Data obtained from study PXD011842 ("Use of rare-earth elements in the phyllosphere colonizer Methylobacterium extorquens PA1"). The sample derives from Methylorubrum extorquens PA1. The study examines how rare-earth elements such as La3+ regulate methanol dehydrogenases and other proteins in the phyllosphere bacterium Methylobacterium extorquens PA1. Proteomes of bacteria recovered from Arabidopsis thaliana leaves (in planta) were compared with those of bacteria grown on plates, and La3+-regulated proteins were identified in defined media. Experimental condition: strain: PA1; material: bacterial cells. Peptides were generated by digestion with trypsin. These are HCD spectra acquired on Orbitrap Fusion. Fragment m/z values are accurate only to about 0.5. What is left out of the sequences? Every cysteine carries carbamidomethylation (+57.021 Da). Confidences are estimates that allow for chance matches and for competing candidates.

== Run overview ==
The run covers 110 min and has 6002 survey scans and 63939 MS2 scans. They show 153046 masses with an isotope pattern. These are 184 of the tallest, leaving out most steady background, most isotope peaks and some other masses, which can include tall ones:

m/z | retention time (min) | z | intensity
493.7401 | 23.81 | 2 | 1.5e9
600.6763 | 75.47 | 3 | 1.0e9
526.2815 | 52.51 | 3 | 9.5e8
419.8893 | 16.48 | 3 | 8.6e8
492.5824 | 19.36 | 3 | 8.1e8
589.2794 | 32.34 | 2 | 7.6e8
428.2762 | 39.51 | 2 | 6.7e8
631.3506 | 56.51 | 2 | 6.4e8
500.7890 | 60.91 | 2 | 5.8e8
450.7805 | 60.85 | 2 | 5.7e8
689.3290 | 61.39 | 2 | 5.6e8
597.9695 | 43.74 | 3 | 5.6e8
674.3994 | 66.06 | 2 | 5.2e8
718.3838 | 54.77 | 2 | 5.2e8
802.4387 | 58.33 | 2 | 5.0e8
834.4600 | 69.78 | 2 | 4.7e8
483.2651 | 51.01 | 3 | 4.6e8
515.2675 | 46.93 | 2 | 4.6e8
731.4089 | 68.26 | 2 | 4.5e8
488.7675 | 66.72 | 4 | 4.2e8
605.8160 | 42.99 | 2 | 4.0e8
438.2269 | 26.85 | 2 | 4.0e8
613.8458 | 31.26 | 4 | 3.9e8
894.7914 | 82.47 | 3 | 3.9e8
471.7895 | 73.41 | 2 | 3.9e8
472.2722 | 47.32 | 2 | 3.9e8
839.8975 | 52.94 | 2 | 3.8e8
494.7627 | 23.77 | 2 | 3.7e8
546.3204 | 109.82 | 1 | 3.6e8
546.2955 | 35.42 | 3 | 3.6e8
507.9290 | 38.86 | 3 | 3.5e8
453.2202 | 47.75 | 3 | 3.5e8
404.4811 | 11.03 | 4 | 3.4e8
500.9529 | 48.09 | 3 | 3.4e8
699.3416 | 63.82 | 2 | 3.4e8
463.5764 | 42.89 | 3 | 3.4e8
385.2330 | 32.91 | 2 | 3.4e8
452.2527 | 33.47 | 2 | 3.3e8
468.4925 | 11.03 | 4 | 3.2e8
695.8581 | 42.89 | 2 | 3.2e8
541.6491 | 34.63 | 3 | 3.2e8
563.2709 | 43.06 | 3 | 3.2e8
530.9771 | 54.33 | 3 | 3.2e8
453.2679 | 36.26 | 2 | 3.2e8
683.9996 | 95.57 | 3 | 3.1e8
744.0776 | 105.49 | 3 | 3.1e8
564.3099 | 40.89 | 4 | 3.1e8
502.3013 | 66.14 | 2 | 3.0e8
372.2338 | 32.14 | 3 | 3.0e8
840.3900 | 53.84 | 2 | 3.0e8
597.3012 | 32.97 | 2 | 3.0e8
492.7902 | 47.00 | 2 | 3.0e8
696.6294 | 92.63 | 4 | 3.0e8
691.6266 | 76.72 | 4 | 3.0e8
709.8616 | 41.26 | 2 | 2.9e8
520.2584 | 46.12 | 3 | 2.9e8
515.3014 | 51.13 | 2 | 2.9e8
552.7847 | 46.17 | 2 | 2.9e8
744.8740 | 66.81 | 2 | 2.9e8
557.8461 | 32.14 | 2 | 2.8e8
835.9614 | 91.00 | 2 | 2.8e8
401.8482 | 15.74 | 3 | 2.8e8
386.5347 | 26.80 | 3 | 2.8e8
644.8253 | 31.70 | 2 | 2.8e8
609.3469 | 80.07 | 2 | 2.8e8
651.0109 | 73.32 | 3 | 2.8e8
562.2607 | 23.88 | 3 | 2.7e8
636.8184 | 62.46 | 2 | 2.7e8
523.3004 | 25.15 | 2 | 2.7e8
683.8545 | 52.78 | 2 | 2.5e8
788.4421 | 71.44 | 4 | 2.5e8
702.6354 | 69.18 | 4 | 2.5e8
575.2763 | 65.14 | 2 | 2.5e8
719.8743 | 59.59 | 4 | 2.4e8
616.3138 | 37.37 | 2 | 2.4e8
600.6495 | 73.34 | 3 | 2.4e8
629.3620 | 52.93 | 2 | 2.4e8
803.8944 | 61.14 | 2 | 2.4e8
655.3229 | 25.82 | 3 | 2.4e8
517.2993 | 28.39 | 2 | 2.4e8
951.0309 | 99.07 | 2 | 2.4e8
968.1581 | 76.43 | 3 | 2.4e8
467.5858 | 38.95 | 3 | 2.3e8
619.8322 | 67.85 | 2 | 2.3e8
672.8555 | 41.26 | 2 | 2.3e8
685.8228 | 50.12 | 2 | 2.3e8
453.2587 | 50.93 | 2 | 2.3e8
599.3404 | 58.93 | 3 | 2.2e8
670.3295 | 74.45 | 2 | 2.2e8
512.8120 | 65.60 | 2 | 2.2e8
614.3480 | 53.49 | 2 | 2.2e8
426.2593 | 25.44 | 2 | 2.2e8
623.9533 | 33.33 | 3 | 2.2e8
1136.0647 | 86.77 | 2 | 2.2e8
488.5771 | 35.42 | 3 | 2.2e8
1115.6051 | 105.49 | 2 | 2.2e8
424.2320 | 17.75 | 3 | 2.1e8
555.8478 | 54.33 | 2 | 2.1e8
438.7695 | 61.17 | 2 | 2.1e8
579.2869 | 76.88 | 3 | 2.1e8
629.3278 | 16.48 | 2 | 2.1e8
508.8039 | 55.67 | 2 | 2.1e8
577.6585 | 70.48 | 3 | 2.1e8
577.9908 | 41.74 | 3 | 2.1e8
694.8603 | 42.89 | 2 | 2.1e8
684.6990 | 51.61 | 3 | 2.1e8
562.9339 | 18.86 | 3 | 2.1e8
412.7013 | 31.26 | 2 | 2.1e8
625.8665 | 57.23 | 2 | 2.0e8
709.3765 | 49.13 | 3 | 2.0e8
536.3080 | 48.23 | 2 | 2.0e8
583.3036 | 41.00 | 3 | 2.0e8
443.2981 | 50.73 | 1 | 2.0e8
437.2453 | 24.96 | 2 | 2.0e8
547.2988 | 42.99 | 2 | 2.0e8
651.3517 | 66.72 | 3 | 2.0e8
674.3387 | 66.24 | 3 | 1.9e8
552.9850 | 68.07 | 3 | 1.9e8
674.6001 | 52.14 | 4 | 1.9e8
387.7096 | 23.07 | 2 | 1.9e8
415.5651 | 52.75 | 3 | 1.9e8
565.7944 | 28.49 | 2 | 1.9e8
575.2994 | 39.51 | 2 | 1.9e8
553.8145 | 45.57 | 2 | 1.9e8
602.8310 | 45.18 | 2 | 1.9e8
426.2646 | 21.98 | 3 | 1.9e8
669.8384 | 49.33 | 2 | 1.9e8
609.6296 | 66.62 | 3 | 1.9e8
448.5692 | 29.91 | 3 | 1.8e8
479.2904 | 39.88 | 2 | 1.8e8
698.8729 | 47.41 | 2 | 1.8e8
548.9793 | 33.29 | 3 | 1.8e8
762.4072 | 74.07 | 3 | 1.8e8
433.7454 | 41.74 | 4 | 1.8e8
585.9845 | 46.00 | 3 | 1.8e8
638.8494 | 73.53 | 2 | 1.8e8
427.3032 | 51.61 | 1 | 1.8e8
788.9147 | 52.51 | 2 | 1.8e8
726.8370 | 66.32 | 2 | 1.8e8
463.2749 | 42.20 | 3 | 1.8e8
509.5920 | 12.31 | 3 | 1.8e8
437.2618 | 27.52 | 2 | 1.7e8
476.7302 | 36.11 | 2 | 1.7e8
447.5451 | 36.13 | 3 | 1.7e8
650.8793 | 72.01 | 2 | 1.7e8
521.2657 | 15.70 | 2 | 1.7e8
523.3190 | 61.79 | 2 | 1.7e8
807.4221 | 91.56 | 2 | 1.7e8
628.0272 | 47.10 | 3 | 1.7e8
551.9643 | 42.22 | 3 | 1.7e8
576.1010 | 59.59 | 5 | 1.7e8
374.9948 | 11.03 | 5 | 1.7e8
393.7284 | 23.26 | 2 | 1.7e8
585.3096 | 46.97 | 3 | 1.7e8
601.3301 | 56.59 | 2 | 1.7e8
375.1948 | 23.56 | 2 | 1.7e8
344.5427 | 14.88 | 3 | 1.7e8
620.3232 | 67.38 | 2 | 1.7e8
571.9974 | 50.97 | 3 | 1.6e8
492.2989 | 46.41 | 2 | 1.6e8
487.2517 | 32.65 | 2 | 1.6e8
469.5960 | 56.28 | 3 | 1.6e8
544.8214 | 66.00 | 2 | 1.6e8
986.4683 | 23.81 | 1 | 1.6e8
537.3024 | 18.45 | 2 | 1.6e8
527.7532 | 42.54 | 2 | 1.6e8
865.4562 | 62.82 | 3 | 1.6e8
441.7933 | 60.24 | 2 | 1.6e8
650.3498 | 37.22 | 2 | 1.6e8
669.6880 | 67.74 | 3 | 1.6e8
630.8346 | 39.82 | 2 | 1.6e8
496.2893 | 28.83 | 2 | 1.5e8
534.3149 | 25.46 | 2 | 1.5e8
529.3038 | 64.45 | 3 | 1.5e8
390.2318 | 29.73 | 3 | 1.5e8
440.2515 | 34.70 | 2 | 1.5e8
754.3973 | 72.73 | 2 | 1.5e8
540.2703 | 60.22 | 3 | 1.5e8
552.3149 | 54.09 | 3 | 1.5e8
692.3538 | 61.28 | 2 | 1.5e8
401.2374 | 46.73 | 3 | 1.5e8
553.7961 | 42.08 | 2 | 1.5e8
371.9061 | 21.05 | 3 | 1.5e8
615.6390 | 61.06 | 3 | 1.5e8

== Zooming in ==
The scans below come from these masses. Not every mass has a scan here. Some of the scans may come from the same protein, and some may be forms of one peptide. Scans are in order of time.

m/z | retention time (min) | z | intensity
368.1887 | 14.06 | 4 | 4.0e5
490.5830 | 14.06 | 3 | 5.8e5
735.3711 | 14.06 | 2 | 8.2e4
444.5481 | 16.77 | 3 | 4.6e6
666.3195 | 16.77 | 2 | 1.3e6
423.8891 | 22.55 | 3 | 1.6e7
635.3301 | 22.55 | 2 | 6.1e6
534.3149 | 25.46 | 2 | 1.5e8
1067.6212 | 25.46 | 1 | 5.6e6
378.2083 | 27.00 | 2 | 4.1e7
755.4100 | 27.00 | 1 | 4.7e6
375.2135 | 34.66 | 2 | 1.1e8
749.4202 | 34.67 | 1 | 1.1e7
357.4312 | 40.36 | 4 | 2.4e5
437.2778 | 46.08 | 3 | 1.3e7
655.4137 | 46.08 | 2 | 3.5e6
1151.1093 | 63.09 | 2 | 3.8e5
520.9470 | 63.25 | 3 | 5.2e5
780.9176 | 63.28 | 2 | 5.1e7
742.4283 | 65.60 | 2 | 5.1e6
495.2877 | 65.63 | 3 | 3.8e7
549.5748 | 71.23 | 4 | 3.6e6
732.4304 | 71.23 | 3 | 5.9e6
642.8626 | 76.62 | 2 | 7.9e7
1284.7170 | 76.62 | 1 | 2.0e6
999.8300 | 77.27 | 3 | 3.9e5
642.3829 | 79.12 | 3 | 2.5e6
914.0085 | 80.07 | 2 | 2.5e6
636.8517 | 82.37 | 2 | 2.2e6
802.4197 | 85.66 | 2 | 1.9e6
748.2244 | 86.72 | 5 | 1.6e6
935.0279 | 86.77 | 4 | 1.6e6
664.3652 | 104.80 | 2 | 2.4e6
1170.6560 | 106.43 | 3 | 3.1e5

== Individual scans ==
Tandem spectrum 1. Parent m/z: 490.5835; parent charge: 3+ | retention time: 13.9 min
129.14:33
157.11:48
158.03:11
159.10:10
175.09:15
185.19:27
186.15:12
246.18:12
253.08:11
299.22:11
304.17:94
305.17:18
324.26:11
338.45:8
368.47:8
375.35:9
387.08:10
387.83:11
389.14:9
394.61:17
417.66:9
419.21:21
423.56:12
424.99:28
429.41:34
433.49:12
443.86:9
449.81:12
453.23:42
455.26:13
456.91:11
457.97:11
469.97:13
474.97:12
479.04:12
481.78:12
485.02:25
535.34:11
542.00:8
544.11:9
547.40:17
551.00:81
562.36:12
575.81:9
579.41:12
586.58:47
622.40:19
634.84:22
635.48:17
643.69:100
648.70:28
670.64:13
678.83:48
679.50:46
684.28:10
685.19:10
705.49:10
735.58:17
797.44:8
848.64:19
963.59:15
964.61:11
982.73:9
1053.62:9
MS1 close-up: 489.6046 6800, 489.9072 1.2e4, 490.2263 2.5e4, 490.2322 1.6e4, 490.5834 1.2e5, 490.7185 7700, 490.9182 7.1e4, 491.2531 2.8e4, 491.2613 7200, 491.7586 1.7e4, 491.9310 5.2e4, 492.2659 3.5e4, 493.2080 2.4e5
Proposed peptides:
- LANAHDLSTKDER, probability 99%
Source protein: Uncharacterized protein (KEC54_20470, A0AAX3WEA9, Methylorubrum extorquens)
Peak assignments: 157.11 is a2 or y1-H2O, 175.09 is y1, 185.19 is b2, 299.22 is b3, 304.17 is y2, 368.47 is y6 2+ or b7 2+, 419.21 is y3, 424.99 is y7 2+, 429.41 is y11 3+, 453.23 is y12 3+, 485.02 is precursor-H2O 3+, 547.40 is y4, 551.00 is y9 2+, 586.58 is y10 2+, 622.40 is b6, 643.69 is y11 2+, 648.70 is b12 2+, 678.83 is y12 2+, 735.58 is b7 or y6, 848.64 is y7, 963.59 is y8, 964.61 is y8 iso1

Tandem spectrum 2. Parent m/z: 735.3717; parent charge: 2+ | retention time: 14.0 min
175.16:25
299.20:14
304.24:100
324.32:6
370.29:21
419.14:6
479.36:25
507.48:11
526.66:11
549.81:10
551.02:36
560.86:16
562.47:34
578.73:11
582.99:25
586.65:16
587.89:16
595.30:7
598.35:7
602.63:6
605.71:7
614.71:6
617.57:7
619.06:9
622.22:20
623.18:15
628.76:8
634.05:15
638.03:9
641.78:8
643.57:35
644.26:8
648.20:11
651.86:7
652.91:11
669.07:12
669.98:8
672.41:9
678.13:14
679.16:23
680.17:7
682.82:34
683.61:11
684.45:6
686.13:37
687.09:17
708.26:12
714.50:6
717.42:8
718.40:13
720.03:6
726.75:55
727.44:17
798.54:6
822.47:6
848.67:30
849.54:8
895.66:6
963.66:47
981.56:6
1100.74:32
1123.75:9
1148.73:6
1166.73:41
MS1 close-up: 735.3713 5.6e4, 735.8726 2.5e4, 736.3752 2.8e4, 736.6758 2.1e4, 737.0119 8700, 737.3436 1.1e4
Same neutral mass as scan 1, in a different charge state and at about the same time. The peaks in common include scan 1's y2, y3, y7, y8, y9 2+, y10 2+, y11 2+ and y12 2+.
Proposed peptides:
- LANAHDLSTKDER, probability 99%
Source protein: Uncharacterized protein (KEC54_20470, A0AAX3WEA9, Methylorubrum extorquens)
Peak assignments: 175.16 is y1, 299.20 is b3, 304.24 is y2, 370.29 is b4, 419.14 is y3, 479.36 is a5, 507.48 is b5, 551.02 is y9 2+, 586.65 is y10 2+, 622.22 is b6, 643.57 is y11 2+, 679.16 is y12 2+, 718.40 is b7-NH3 or y6-NH3, 726.75 is precursor-H2O 2+, 822.47 is b8, 848.67 is y7, 849.54 is y7 iso1, 895.66 is a9, 963.66 is y8, 1100.74 is y9, 1148.73 is b11-H2O, 1166.73 is b11

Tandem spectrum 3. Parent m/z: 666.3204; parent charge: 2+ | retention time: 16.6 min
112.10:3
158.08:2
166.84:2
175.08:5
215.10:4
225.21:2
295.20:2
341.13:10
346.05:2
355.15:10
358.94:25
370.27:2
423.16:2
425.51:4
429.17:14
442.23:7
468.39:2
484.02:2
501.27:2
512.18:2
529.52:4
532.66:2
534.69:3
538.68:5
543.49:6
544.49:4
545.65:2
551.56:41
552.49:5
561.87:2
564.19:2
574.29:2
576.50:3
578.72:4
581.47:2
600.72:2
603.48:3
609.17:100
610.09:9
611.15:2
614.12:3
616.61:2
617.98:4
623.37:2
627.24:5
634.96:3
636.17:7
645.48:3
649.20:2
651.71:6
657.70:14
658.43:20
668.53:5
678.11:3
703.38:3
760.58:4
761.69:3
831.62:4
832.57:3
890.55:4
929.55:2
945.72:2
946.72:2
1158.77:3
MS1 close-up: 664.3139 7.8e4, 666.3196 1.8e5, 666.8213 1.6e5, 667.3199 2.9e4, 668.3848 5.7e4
Proposed peptides:
- DDRNAGSSSPIGR, probability 99%
Source protein: TFIIS helical bundle-like domain containing protein (BK022_05250, A0A1S1P393, Methylorubrum extorquens)
Peak assignments: 358.94 is b7 2+, 370.27 is b3-NH3, 501.27 is b4, 529.52 is y5, 551.56 is y11 2+, 609.17 is y12 2+, 657.70 is precursor-H2O 2+, 760.58 is y8, 831.62 is y9, 832.57 is y9 iso1, 890.55 is b9

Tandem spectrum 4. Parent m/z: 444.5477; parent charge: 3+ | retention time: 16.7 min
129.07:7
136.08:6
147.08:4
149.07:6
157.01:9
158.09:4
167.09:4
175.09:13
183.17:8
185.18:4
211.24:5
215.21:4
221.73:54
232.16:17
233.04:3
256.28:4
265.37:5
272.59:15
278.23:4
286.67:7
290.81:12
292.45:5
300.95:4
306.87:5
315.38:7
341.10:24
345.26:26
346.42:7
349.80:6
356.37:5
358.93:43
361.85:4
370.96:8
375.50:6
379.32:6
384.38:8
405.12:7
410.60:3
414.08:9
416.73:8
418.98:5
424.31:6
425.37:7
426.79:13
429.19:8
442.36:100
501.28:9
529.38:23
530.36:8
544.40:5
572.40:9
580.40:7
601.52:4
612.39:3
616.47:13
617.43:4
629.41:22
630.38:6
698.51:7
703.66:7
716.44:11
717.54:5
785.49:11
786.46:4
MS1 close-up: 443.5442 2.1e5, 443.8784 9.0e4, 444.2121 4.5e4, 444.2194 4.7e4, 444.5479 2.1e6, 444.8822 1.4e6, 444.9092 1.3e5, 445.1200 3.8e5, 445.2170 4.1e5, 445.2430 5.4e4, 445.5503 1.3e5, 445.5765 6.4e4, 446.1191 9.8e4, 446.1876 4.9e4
Same neutral mass as scan 3, in a different charge state and at about the same time. Shared peaks include scan 3's b4, b7 2+ and y5.
Proposed peptides:
- DDRNAGSSSPIGR, probability 99%
Source protein: TFIIS helical bundle-like domain containing protein (BK022_05250, A0A1S1P393, Methylorubrum extorquens)
Peak assignments: 175.09 is y1, 221.73 is y4 2+, 232.16 is y2, 315.38 is b6 2+, 345.26 is y3, 358.93 is b7 2+, 442.36 is y4, 501.28 is b4, 529.38 is y5, 530.36 is y5 iso1, 572.40 is b5, 616.47 is y6, 617.43 is y6 iso1, 629.41 is b6, 630.38 is b6 iso1, 716.44 is b7, 717.54 is b7 iso1, 785.49 is b8-H2O, 786.46 is b8-H2O iso1

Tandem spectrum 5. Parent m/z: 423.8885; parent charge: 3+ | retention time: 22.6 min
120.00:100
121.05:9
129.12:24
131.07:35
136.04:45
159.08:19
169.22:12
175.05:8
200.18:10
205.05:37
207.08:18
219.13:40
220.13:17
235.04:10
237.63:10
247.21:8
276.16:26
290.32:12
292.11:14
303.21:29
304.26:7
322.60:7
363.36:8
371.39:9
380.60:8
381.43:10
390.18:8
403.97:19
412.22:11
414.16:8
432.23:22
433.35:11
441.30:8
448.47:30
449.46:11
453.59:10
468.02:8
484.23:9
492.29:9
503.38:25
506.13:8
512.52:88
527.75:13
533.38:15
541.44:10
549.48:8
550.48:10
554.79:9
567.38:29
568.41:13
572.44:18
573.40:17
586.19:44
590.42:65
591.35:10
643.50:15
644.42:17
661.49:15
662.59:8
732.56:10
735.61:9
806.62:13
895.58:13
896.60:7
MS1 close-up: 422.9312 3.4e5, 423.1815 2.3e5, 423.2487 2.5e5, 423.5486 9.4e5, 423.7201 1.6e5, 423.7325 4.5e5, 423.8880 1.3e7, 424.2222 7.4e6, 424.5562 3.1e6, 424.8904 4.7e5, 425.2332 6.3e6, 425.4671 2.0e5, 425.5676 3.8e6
Proposed peptides:
- VFGAYAKKDEAA, probability 99%
Source protein: Large ribosomal subunit protein uL10 (rplJ, A9W8N6, Methylorubrum extorquens)
Peak assignments: 120.00 is immonium F, 136.04 is immonium Y, 219.13 is a2, 247.21 is b2, 276.16 is a3, 290.32 is y3, 448.47 is y8 2+, 512.52 is y10 2+, 533.38 is y5, 586.19 is y11 2+, 661.49 is y6, 662.59 is y6 iso1, 732.56 is y7, 895.58 is y8, 896.60 is y8 iso1

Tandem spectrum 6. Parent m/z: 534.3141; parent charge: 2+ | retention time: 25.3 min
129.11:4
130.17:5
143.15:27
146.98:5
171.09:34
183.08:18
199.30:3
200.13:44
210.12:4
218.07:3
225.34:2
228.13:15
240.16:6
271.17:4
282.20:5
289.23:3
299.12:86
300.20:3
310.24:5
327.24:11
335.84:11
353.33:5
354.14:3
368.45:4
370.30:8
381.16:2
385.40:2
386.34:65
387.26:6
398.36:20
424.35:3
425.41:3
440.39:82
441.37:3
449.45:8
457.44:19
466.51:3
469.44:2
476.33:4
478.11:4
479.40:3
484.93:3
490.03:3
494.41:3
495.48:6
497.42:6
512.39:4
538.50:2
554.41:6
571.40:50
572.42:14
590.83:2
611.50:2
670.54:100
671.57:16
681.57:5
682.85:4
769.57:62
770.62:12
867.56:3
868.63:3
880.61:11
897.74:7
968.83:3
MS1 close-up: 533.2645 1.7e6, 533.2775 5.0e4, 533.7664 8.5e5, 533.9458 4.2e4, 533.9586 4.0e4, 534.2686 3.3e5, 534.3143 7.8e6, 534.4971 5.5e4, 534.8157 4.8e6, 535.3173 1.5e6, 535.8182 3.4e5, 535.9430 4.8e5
Proposed peptides:
- VAQVVNAPAAK, probability 99%
Source protein: Large ribosomal subunit protein uL10 (rplJ, A9W8N6, Methylorubrum extorquens)
Peak assignments: 129.11 is y1-H2O, 130.17 is y1-NH3, 143.15 is a2, 171.09 is b2, 200.13 is y2-H2O, 282.20 is b3-NH3, 289.23 is y3, 299.12 is b3, 335.84 is y7 2+, 370.30 is a4, 386.34 is y4, 387.26 is y4 iso1, 398.36 is b4, 457.44 is y5, 469.44 is a5, 479.40 is b5-H2O, 497.42 is b5, 554.41 is y6-NH3, 571.40 is y6, 572.42 is y6 iso1, 611.50 is b6, 670.54 is y7, 671.57 is y7 iso1, 769.57 is y8, 770.62 is y8 iso1, 880.61 is y9-NH3, 897.74 is y9

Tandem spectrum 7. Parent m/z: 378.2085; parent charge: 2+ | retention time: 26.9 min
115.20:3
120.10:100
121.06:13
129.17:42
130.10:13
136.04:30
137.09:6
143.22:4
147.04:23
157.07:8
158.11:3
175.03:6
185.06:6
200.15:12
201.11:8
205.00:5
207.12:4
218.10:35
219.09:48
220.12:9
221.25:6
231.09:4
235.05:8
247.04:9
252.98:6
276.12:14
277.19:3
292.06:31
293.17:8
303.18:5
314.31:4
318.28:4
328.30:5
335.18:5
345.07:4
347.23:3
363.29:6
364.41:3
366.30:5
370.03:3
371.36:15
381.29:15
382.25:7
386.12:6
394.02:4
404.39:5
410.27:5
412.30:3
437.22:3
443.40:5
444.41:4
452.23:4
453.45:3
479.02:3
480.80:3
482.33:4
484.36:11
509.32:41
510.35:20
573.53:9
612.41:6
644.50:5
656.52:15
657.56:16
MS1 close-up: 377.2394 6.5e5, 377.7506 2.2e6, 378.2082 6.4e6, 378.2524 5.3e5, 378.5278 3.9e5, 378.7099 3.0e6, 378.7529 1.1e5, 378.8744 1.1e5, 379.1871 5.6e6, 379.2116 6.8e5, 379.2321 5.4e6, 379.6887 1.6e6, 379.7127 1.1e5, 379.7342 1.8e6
Relative to scan 5, the neutral mass is about 514.24 Da lighter. The peaks in common include scan 5's b2. Moved by the same mass: that scan's y6 to 147.04 (y1 here), y7 to 218.10 (y2 here), y8 to 381.29 (y3 here).
Proposed peptides:
- VFGAYAK, probability 99%
Source protein: Large ribosomal subunit protein uL10 (rplJ, A9W8N6, Methylorubrum extorquens)
Peak assignments: 120.10 is immonium F, 129.17 is y1-H2O, 136.04 is immonium Y, 147.04 is y1, 200.15 is y2-H2O, 218.10 is y2, 219.09 is a2, 247.04 is b2, 276.12 is a3, 363.29 is y3-H2O, 381.29 is y3, 452.23 is y4, 509.32 is y5, 656.52 is y6

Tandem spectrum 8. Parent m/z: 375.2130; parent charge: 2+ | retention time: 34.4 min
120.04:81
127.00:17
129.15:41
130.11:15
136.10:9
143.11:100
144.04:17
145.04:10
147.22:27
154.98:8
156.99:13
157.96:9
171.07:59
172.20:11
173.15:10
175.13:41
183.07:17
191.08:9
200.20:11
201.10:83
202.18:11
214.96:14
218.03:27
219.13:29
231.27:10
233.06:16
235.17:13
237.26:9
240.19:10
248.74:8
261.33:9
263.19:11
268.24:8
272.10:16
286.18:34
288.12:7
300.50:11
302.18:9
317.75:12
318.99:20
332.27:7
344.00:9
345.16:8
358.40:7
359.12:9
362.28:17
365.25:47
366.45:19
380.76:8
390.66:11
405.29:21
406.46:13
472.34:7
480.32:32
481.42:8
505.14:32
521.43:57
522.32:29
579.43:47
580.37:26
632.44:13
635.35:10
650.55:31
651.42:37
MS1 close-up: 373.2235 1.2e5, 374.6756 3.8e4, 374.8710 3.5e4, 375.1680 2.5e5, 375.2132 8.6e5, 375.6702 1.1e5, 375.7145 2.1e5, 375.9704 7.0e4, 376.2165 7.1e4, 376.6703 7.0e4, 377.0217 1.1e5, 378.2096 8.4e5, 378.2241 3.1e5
Proposed peptides:
- VAVDFAK, probability 99%
Source protein: Large ribosomal subunit protein uL10 (rplJ, A9W8N6, Methylorubrum extorquens)
Peak assignments: 120.04 is immonium F, 129.15 is y1-H2O, 143.11 is a2, 147.22 is y1, 171.07 is b2, 200.20 is y2-H2O, 365.25 is y3, 480.32 is y4, 481.42 is y4 iso1, 579.43 is y5, 632.44 is y6-H2O, 650.55 is y6

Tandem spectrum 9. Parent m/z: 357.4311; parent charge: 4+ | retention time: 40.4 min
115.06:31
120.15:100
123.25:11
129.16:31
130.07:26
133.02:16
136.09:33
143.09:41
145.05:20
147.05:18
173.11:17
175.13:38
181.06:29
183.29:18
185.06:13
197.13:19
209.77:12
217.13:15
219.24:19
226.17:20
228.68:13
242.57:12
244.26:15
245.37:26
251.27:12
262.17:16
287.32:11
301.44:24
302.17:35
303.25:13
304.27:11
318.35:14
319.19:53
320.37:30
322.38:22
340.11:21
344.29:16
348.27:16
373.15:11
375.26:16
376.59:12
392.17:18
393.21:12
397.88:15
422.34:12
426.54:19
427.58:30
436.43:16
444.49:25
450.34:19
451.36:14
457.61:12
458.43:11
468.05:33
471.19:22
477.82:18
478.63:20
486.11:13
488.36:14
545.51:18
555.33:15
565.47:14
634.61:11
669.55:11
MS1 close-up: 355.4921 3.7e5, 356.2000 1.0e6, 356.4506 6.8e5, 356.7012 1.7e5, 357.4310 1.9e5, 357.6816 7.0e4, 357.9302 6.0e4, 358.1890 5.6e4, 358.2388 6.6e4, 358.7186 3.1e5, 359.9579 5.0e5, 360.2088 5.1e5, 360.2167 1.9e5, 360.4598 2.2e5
Proposed peptides: no confident match

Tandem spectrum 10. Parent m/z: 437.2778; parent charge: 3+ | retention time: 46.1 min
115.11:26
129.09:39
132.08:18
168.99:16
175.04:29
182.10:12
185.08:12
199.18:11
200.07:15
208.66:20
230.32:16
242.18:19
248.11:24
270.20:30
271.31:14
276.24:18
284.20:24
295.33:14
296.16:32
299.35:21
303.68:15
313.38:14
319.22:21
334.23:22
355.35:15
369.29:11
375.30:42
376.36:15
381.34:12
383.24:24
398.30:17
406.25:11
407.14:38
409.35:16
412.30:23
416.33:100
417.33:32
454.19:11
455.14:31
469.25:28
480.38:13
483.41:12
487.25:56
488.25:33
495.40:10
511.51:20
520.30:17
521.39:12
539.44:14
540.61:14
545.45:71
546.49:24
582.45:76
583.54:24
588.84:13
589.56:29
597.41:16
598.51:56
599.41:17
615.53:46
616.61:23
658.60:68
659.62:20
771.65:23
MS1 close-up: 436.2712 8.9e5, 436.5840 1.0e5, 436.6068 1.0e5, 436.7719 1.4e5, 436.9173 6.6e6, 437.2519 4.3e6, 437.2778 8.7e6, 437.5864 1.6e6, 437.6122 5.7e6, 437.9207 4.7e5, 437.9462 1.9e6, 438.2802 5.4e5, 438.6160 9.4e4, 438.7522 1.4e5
Proposed peptides:
- AKLVGLIQAPATK, probability 99%
Source protein: Large ribosomal subunit protein uL10 (rplJ, A9W8N6, Methylorubrum extorquens)
Peak assignments: 129.09 is y1-H2O, 182.10 is b2-H2O, 200.07 is b2, 248.11 is y2, 319.22 is y3, 412.30 is b4 or b8 2+, 416.33 is y4, 417.33 is y4 iso1, 469.25 is b5 or y5-H2O, 487.25 is y5, 582.45 is b6 or b12 2+, 615.53 is y6, 616.61 is y6 iso1

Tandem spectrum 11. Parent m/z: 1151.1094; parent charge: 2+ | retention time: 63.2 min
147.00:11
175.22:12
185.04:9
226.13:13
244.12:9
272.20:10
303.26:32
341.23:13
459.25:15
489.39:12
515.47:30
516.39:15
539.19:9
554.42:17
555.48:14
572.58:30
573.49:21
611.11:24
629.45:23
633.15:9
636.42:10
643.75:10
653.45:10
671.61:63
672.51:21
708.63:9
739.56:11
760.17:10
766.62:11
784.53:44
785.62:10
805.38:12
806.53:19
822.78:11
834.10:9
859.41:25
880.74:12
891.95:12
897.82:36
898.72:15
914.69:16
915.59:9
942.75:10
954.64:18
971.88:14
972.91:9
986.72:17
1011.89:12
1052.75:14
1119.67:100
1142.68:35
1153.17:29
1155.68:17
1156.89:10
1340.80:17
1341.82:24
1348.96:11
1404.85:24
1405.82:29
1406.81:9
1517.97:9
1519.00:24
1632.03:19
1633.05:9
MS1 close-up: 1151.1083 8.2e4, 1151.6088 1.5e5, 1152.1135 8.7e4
Proposed peptides:
- TNDKLVILGGAM(+15.99)GTTALNPDGVK, probability 99%
Source protein: Large ribosomal subunit protein uL10 (rplJ, A9W8N6, Methylorubrum extorquens)
Peak assignments: 303.26 is y3 or a3, 459.25 is b4, 515.47 is y5, 554.42 is b5-H2O, 572.58 is b5, 629.45 is y6, 653.45 is b6-H2O, 671.61 is b6, 672.51 is b6 iso1, 766.62 is b7-H2O, 784.53 is b7, 785.62 is b7 iso1, 880.74 is b8-NH3, 897.82 is b8, 898.72 is b8 iso1, 914.69 is y9, 915.59 is y9 iso1, 942.75 is b19 2+, 954.64 is b9, 1011.89 is b10, 1404.85 is y15, 1517.97 is y16

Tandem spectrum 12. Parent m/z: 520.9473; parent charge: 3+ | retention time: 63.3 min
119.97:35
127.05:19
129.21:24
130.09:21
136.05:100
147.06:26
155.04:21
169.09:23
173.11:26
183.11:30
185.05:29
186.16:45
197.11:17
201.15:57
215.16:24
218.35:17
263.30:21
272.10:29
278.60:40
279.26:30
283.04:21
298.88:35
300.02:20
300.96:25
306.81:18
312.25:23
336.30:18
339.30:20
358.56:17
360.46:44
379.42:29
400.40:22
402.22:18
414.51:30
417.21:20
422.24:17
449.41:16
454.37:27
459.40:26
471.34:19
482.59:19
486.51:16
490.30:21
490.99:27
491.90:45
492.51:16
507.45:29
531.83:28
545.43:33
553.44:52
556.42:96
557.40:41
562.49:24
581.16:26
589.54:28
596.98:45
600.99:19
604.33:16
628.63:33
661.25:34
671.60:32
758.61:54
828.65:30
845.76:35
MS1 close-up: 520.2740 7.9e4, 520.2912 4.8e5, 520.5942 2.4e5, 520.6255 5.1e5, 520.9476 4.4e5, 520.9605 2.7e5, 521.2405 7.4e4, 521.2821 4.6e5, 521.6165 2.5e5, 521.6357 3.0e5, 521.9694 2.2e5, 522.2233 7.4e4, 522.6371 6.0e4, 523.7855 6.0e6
Proposed peptides:
- GPTLLAYSSDPVAAAK, probability 99%
Source protein: Large ribosomal subunit protein uL10 (rplJ, A9W8N6, Methylorubrum extorquens)
Peak assignments: 136.05 is immonium Y, 218.35 is y2, 360.46 is y4, 459.40 is y5, 482.59 is b5, 553.44 is b6, 556.42 is y6, 557.40 is y6 iso1, 596.98 is y12 2+, 671.60 is y7, 758.61 is y8, 845.76 is y9

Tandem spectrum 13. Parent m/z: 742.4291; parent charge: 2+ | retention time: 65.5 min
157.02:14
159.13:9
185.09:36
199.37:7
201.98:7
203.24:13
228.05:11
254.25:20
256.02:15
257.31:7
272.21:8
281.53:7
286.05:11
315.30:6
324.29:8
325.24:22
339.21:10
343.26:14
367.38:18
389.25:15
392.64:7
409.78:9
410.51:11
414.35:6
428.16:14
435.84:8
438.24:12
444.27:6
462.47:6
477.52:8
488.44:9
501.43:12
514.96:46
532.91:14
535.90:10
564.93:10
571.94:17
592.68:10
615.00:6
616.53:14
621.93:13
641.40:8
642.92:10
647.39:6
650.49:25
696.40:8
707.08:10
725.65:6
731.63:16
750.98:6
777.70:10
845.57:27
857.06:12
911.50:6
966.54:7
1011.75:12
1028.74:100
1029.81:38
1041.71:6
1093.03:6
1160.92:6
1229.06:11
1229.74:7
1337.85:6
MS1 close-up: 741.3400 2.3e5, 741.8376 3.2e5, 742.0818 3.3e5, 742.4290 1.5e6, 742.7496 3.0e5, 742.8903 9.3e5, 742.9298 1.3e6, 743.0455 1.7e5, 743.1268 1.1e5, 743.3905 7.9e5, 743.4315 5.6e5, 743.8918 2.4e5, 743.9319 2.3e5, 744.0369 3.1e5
Proposed peptides:
- ALASLPSLDELRAK, probability 99%
Source protein: Large ribosomal subunit protein uL10 (rplJ, A9W8N6, Methylorubrum extorquens)
Peak assignments: 185.09 is b2, 256.02 is b3, 315.30 is a4, 325.24 is b4-H2O, 343.26 is b4, 438.24 is b5-H2O, 514.96 is y9 2+, 615.00 is y11 2+, 616.53 is y5, 641.40 is y12-H2O 2+, 650.49 is y12 2+, 707.08 is y13 2+, 725.65 is a8, 731.63 is y6, 1028.74 is y9, 1029.81 is y9 iso1, 1337.85 is b13

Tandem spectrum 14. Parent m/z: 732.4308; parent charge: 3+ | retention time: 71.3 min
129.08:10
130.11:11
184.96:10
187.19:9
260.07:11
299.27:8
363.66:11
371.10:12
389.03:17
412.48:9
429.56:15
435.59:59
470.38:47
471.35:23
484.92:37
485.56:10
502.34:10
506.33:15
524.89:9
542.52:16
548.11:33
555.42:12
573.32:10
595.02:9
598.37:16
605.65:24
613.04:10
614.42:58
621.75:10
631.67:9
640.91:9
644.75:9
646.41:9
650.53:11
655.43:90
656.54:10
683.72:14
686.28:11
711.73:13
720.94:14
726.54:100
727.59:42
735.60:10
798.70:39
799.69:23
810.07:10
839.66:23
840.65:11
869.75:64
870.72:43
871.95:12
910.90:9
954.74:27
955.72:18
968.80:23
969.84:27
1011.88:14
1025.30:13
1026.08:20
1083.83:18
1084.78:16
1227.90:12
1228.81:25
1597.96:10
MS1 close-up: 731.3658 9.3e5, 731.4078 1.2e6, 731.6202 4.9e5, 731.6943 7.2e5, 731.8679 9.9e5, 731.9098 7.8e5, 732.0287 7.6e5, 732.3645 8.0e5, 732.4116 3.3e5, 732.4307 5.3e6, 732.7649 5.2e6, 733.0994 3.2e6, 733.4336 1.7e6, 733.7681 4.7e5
Proposed peptides:
- NRLASIALDGTDVASIKPLLK, probability 99%
Source protein: Large ribosomal subunit protein uL10 (rplJ, A9W8N6, Methylorubrum extorquens)
Peak assignments: 187.19 is y3 2+, 435.59 is y8 2+, 470.38 is y4, 484.92 is y9 2+, 506.33 is b10 2+, 542.52 is b5 or y10 2+, 548.11 is b11-H2O 2+, 605.65 is b12-H2O 2+, 614.42 is b12 2+, 621.75 is y12 2+, 646.41 is b19 3+, 655.43 is b6, 656.54 is b6 iso1, 711.73 is y6, 726.54 is b7, 727.59 is b7 iso1, 735.60 is y14 2+, 798.70 is y7, 839.66 is b8, 840.65 is b8 iso1, 869.75 is y8, 870.72 is y8 iso1, 968.80 is y9, 1025.30 is b20 2+, 1083.83 is y10, 1084.78 is y10 iso1, 1227.90 is b12, 1597.96 is b16

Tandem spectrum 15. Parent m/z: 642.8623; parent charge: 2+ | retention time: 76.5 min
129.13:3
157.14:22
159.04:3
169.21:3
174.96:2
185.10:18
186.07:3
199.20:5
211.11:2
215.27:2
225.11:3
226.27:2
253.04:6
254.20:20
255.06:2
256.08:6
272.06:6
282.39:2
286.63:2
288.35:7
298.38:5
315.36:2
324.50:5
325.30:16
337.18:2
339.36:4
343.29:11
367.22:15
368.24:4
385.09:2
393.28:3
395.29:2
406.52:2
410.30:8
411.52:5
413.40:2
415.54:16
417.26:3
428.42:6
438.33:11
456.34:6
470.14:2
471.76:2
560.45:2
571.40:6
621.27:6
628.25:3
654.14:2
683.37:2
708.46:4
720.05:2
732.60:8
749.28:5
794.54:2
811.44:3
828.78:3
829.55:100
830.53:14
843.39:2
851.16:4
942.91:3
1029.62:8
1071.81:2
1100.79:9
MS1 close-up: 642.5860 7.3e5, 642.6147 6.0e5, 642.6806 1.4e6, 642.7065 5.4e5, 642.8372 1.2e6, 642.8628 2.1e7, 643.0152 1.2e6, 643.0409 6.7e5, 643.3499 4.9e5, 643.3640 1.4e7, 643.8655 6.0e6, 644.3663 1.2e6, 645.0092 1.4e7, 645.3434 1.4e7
Compared with scan 13, the neutral mass is about 199.13 Da lighter. Recurring here: that scan's b2 and b4. Shifted by that mass, divided by the ion's charge: that scan's y5 to 417.26 (y3 here), y9 to 829.55 (y7 here), y9 2+ to 415.54 (y7 2+ here).
Proposed peptides:
- ALASLPSLDELR, probability 99%
Source protein: Large ribosomal subunit protein uL10 (rplJ, A9W8N6, Methylorubrum extorquens)
Peak assignments: 157.14 is a2 or y1-H2O, 185.10 is b2, 288.35 is y2, 315.36 is a4, 325.30 is b4-H2O, 343.29 is b4, 415.54 is y7 2+, 417.26 is y3, 428.42 is a5, 438.33 is b5-H2O, 456.34 is b5, 732.60 is y6, 811.44 is y7-H2O, 829.55 is y7, 830.53 is y7 iso1, 1029.62 is y9, 1100.79 is y10

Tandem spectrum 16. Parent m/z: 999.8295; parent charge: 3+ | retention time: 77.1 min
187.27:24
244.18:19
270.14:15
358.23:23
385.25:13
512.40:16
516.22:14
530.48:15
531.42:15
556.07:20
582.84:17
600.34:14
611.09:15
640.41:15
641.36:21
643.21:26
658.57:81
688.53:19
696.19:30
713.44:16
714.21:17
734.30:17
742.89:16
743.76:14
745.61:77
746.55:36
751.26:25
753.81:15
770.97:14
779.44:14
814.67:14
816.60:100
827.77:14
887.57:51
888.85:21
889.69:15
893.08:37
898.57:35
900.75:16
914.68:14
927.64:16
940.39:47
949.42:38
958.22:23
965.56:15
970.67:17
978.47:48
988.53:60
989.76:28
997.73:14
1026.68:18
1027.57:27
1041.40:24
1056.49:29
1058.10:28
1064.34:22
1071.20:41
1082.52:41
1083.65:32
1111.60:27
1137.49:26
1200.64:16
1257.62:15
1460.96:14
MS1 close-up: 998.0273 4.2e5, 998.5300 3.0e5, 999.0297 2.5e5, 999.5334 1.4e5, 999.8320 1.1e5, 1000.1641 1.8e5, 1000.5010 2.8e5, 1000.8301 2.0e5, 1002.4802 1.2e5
Proposed peptides:
- GACRAPDGQIGPPLFEETITAASPSEAVR, probability 90%
Source protein: Uncharacterized protein (KEC54_20470, A0AAX3WEA9, Methylorubrum extorquens)
Peak assignments: 516.22 is b5, 640.41 is y6-H2O, 658.57 is y6, 696.19 is b14 2+, 745.61 is y7, 746.55 is y7 iso1, 816.60 is y8, 887.57 is y9, 898.57 is b17 2+, 900.75 is y17-H2O 2+, 949.42 is b18 2+, 958.22 is y18 2+, 970.67 is y10-H2O, 988.53 is y10, 1026.68 is b10, 1056.49 is b20 2+, 1460.96 is y14

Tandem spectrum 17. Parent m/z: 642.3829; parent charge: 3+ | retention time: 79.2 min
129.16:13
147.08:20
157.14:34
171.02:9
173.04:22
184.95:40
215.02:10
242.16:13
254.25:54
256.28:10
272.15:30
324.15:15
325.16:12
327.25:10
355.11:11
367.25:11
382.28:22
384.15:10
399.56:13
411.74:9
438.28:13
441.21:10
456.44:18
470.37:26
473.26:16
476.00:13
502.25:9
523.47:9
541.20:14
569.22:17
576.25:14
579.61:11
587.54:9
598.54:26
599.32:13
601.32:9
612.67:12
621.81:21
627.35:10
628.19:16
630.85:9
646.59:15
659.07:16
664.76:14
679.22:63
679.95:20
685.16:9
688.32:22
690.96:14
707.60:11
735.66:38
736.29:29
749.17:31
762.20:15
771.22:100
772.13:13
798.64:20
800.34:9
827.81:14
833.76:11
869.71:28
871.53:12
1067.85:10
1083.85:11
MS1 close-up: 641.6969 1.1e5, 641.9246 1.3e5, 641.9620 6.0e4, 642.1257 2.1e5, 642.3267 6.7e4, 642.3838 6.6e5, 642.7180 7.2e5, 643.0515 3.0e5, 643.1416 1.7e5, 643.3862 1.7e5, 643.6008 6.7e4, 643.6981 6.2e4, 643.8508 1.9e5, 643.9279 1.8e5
Relative to scan 14, the neutral mass is about 270.14 Da lighter. Shared peaks include scan 14's y4, y7, y8, y10, y12 2+ and y14 2+. Moved by the same mass: scan 14's b7 to 456.44 (b5 here), b8 to 569.22 (b6 here).
Proposed peptides:
- LASIALDGTDVASIKPLLK, probability 99%
Source protein: Large ribosomal subunit protein uL10 (rplJ, A9W8N6, Methylorubrum extorquens)
Peak assignments: 129.16 is y1-H2O, 147.08 is y1, 157.14 is a2, 184.95 is b2, 254.25 is b3-H2O, 272.15 is b3, 367.25 is b4-H2O, 438.28 is b5-H2O, 456.44 is b5, 470.37 is y4, 569.22 is b6, 598.54 is y5, 621.81 is y12 2+, 664.76 is b14 2+, 679.22 is y13 2+, 735.66 is y14 2+, 771.22 is y15 2+, 798.64 is y7, 827.81 is y16 2+, 833.76 is b17 2+, 869.71 is y8, 1083.85 is y10

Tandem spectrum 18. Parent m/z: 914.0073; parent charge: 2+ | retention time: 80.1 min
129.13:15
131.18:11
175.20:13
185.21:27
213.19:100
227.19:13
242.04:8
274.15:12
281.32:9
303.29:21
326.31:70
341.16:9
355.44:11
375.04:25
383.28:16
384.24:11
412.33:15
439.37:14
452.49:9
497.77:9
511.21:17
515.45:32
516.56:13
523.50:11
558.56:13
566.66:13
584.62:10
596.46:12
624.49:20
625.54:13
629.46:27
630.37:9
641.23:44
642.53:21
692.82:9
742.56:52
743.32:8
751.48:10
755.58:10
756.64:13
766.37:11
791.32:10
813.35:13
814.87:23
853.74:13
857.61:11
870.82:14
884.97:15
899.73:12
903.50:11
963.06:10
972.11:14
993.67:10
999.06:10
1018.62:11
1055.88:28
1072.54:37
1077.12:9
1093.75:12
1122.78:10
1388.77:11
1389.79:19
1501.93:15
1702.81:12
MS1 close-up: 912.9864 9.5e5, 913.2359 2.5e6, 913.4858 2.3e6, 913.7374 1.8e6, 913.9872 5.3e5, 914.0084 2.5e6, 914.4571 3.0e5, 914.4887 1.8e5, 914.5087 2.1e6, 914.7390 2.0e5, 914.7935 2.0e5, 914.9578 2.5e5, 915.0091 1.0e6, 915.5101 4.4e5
Proposed peptides:
- LVILGGAMGTTALNPDGVK, probability 99%
Source protein: Large ribosomal subunit protein uL10 (rplJ, A9W8N6, Methylorubrum extorquens)
Peak assignments: 129.13 is y1-H2O, 185.21 is a2, 213.19 is b2, 303.29 is y3, 326.31 is b3, 439.37 is b4, 515.45 is y5, 516.56 is y5 iso1, 596.46 is a7, 624.49 is b7, 629.46 is y6, 630.37 is y6 iso1, 742.56 is y7, 751.48 is y16 2+, 755.58 is b8, 813.35 is y8, 857.61 is y18 2+, 1072.54 is y11, 1388.77 is y15, 1501.93 is y16

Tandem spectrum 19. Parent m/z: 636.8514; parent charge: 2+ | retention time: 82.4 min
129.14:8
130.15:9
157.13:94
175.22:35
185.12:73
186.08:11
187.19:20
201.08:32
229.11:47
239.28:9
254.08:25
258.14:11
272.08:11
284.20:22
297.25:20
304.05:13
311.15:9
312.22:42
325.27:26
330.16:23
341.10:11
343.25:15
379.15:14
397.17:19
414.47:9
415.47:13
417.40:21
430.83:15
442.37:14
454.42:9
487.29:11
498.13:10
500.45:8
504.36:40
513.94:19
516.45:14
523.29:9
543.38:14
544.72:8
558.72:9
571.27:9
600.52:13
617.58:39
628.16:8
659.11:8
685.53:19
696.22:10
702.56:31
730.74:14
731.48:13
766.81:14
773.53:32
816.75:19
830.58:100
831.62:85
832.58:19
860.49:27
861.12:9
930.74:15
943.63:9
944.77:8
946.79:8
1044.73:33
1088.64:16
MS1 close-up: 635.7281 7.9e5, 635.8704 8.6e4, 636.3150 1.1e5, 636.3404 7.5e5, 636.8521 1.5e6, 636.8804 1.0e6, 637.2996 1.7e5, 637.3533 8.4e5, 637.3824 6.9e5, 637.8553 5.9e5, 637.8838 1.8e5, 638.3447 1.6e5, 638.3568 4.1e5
Proposed peptides:
- LDTLGAWVLER, probability 99%
Source protein: ABC transporter permease (BK022_10795, A0A1S1P7L9, Methylorubrum extorquens)
Peak assignments: 157.13 is y1-H2O, 175.22 is y1, 201.08 is a2, 229.11 is b2, 312.22 is b3-H2O, 330.16 is b3, 417.40 is y3, 500.45 is b5, 516.45 is y4, 543.38 is a6, 628.16 is precursor-H2O 2+, 702.56 is y5, 773.53 is y6, 830.58 is y7, 943.63 is y8, 1044.73 is y9

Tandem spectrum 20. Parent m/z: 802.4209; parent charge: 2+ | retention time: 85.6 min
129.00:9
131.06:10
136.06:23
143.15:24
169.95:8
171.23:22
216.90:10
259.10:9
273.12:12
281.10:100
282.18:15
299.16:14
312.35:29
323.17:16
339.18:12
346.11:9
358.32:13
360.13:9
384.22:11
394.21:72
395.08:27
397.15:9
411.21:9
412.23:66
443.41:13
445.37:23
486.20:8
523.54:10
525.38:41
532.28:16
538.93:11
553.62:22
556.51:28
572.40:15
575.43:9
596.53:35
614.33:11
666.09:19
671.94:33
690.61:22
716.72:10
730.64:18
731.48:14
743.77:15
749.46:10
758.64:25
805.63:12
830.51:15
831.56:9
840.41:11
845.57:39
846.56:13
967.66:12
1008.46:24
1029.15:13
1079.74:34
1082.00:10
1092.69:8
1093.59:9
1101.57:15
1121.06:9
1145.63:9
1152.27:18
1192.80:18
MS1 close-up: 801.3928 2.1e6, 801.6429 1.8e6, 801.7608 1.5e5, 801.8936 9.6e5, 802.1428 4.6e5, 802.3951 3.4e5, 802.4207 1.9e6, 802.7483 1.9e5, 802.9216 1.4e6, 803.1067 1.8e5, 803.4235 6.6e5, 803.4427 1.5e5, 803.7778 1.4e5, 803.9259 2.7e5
Relative to scan 12, this peptide measures about 43.01 Da heavier. The peaks in common include that scan's y4, y6, y8 and y9. Shifted by that mass: that scan's b5 to 525.38, b6 to 596.53.
Proposed peptides:
- (+43.01)-GPTLLAYSSDPVAAAK, probability 90%
Source protein: Large ribosomal subunit protein uL10 (rplJ, A9W8N6, Methylorubrum extorquens)
Peak assignments: 136.06 is immonium Y, 281.10 is b3-H2O, 299.16 is b3, 360.13 is y4, 394.21 is b4-H2O, 395.08 is b4-H2O iso1, 412.23 is b4, 525.38 is b5, 556.51 is y6, 596.53 is b6, 758.64 is y8, 845.57 is y9, 1008.46 is y10, 1079.74 is y11, 1145.63 is b11, 1192.80 is y12

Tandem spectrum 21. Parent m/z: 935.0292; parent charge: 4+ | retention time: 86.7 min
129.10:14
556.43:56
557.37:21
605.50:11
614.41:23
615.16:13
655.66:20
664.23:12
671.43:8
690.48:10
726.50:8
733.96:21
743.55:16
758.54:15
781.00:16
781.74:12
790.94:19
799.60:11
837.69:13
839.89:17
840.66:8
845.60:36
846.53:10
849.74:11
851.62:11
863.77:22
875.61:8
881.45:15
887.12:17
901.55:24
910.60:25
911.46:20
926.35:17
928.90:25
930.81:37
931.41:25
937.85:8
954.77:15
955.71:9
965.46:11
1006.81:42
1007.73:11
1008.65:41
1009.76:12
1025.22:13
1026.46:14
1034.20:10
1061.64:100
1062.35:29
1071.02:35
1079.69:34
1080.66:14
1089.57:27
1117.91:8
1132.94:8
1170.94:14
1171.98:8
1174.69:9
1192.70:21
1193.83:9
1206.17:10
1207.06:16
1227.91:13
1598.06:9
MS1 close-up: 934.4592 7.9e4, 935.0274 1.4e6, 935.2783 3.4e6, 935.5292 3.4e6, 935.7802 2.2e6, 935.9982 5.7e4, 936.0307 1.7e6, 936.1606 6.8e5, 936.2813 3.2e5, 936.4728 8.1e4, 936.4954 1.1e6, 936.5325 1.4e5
Compared with scan 14, the neutral mass is about 1541.82 Da heavier. Recurring here: scan 14's b6, b7, b12, b12 2+, b16 and b20 2+. Moved by the same mass, divided by the ion's charge: that scan's y8 2+ to 1206.17 (y24 2+ here).
Proposed peptides:
- NRLASIALDGTDVASIKPLLKGPTLLAYSSDPVAAAK, probability 99%
Source protein: Large ribosomal subunit protein uL10 (rplJ, A9W8N6, Methylorubrum extorquens)
Peak assignments: 556.43 is y6, 557.37 is y6 iso1, 614.41 is b12 2+, 655.66 is b6, 664.23 is b13 2+, 671.43 is y7, 726.50 is b7, 758.54 is y8, 781.00 is y23 3+ or y16 2+, 799.60 is b16 2+, 837.69 is y25 3+, 845.60 is y9, 846.53 is y9 iso1, 863.77 is b17 2+, 875.61 is y26 3+, 887.12 is b26 3+, 901.55 is y18 2+, 928.90 is y28 3+, 930.81 is precursor-H2O 4+, 954.77 is b9, 955.71 is b9 iso1, 1006.81 is y20 2+, 1008.65 is y10, 1009.76 is y10 iso1, 1025.22 is b20 2+, 1061.64 is b31 3+ or y11-H2O, 1071.02 is y21 2+, 1079.69 is y11, 1080.66 is y11 iso1, 1089.57 is b21 2+, 1117.91 is b22 2+, 1170.94 is y23 2+, 1192.70 is y12, 1193.83 is y12 iso1, 1206.17 is y24 2+, 1227.91 is b12, 1598.06 is b16

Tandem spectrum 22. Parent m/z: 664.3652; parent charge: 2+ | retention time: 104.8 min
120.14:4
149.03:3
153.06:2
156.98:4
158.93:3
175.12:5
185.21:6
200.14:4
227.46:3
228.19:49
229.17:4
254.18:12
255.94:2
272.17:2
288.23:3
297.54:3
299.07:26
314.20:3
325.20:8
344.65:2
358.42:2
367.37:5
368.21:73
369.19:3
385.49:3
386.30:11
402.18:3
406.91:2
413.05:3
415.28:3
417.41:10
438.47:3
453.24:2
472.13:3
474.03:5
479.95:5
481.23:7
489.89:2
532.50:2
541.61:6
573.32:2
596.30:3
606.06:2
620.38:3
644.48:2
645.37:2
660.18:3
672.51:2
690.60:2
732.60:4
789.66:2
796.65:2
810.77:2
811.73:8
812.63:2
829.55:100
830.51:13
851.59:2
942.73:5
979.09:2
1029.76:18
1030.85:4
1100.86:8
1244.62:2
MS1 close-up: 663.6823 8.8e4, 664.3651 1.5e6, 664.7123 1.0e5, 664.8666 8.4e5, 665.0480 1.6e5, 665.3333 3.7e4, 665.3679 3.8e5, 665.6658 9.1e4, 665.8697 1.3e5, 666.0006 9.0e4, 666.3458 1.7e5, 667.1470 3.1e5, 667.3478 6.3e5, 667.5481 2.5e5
Compared with scan 15, this peptide measures about 43.01 Da heavier. The peaks in common include scan 15's y2, y3, y6, y7, y9 and y10. Moved by the same mass: scan 15's b2 to 228.19, b4 to 386.30.
Proposed peptides:
- (+43.01)-ALASLPSLDELR, probability 85%
Source protein: Large ribosomal subunit protein uL10 (rplJ, A9W8N6, Methylorubrum extorquens)
Peak assignments: 175.12 is y1, 200.14 is a2, 228.19 is b2, 288.23 is y2, 299.07 is b3, 358.42 is a4, 368.21 is b4-H2O, 369.19 is b4-H2O iso1, 386.30 is b4, 417.41 is y3, 472.13 is y8 2+, 532.50 is y4, 596.30 is b6, 645.37 is y5, 732.60 is y6, 796.65 is b8, 829.55 is y7, 830.51 is y7 iso1, 942.73 is y8, 1029.76 is y9, 1030.85 is y9 iso1, 1100.86 is y10

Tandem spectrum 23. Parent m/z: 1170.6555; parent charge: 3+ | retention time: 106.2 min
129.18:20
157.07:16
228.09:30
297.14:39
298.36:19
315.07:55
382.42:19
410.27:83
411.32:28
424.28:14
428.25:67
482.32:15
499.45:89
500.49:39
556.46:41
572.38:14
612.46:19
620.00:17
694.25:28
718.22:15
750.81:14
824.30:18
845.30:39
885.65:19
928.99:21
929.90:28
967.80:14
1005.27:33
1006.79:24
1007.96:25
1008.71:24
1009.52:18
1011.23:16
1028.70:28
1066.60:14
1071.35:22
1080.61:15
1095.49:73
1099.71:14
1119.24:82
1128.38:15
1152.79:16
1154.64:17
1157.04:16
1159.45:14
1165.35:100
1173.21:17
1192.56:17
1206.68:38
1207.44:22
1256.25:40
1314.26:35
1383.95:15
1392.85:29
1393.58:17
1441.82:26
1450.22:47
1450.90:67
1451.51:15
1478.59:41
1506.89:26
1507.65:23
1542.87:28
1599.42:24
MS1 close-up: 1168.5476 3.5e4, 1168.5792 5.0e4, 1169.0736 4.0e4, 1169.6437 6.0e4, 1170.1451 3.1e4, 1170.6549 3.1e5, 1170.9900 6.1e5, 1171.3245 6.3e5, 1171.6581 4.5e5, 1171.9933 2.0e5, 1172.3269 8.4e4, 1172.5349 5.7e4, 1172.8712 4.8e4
Proposed peptides:
- (+43.01)-LASIALDGTDVASIKPLLKGPTLLAYSSDPVAAAK, probability 40%
Source protein: Large ribosomal subunit protein uL10 (rplJ, A9W8N6, Methylorubrum extorquens), if the peptide is right
Peak assignments: 129.18 is a1 or y1-H2O, 157.07 is b1, 228.09 is b2, 297.14 is b3-H2O, 315.07 is b3, 410.27 is b4-H2O, 411.32 is b4-H2O iso1, 428.25 is b4, 499.45 is b5, 500.49 is b5 iso1, 556.46 is y6, 612.46 is b6, 845.30 is y9 or y17 2+, 885.65 is b9, 1006.79 is y20 2+, 1008.71 is y10, 1009.52 is y10 iso1, 1099.71 is b11, 1192.56 is y12, 1206.68 is y24 2+, 1450.22 is y29 2+, 1542.87 is y16-H2O

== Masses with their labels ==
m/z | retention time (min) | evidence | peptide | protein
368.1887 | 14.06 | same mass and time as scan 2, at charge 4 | LANAHDLSTKDER | Uncharacterized protein (A0AAX3WEA9)
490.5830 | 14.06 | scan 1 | LANAHDLSTKDER | Uncharacterized protein (A0AAX3WEA9)
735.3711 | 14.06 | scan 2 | LANAHDLSTKDER | Uncharacterized protein (A0AAX3WEA9)
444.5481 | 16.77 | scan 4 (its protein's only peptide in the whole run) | DDRNAGSSSPIGR | TFIIS helical bundle-like domain containing protein (A0A1S1P393) (rests on one peptide)
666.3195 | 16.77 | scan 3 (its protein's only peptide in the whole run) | DDRNAGSSSPIGR | TFIIS helical bundle-like domain containing protein (A0A1S1P393) (rests on one peptide)
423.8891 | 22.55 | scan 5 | VFGAYAKKDEAA | rplJ
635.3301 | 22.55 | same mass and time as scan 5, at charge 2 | VFGAYAKKDEAA | rplJ
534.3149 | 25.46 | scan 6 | VAQVVNAPAAK | rplJ
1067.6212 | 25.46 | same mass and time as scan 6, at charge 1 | VAQVVNAPAAK | rplJ
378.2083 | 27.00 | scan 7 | VFGAYAK | rplJ
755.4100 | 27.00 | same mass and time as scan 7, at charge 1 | VFGAYAK | rplJ
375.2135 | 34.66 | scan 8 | VAVDFAK | rplJ
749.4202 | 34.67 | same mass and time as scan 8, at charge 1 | VAVDFAK | rplJ
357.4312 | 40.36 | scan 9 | unlabelled | -
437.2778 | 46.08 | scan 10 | AKLVGLIQAPATK | rplJ
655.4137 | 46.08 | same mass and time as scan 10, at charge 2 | AKLVGLIQAPATK | rplJ
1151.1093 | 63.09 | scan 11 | TNDKLVILGGAM(+15.99)GTTALNPDGVK | rplJ
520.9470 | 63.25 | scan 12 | GPTLLAYSSDPVAAAK | rplJ
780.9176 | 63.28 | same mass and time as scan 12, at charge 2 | GPTLLAYSSDPVAAAK | rplJ
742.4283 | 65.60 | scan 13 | ALASLPSLDELRAK | rplJ
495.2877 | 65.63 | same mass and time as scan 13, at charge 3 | ALASLPSLDELRAK | rplJ
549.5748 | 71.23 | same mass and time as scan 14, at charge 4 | NRLASIALDGTDVASIKPLLK | rplJ
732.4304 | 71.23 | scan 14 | NRLASIALDGTDVASIKPLLK | rplJ
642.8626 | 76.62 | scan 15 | ALASLPSLDELR | rplJ
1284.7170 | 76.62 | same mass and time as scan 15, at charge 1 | ALASLPSLDELR | rplJ
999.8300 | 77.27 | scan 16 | GACRAPDGQIGPPLFEETITAASPSEAVR | Uncharacterized protein (A0AAX3WEA9)
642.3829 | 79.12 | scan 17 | LASIALDGTDVASIKPLLK | rplJ
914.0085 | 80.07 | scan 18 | LVILGGAMGTTALNPDGVK | rplJ
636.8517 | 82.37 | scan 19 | LDTLGAWVLER | ABC transporter permease (A0A1S1P7L9)
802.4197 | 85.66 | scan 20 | (+43.01)-GPTLLAYSSDPVAAAK | rplJ
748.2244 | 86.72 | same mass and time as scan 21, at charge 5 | NRLASIALDGTDVASIKPLLKGPTLLAYSSDPVAAAK | rplJ
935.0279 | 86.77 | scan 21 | NRLASIALDGTDVASIKPLLKGPTLLAYSSDPVAAAK | rplJ
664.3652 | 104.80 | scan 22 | (+43.01)-ALASLPSLDELR | rplJ
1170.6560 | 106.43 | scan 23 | (+43.01)-LASIALDGTDVASIKPLLKGPTLLAYSSDPVAAAK (only a guess) | rplJ, if the peptide is right

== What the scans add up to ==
- Scans 1, 2 and 16: 2 peptides of Uncharacterized protein (KEC54_20470, A0AAX3WEA9, Methylorubrum extorquens). These scans cover residues 8-49 of its 72 residues.
- Scans 5, 6, 7, 8, 10, 11, 12, 13, 14, 15, 17, 18, 20, 21 and 22: 13 peptides of Large ribosomal subunit protein uL10 (rplJ, A9W8N6, Methylorubrum extorquens). These scans cover residues 55-157 and 161-172 of its 172 residues. Scan 23 may belong here too.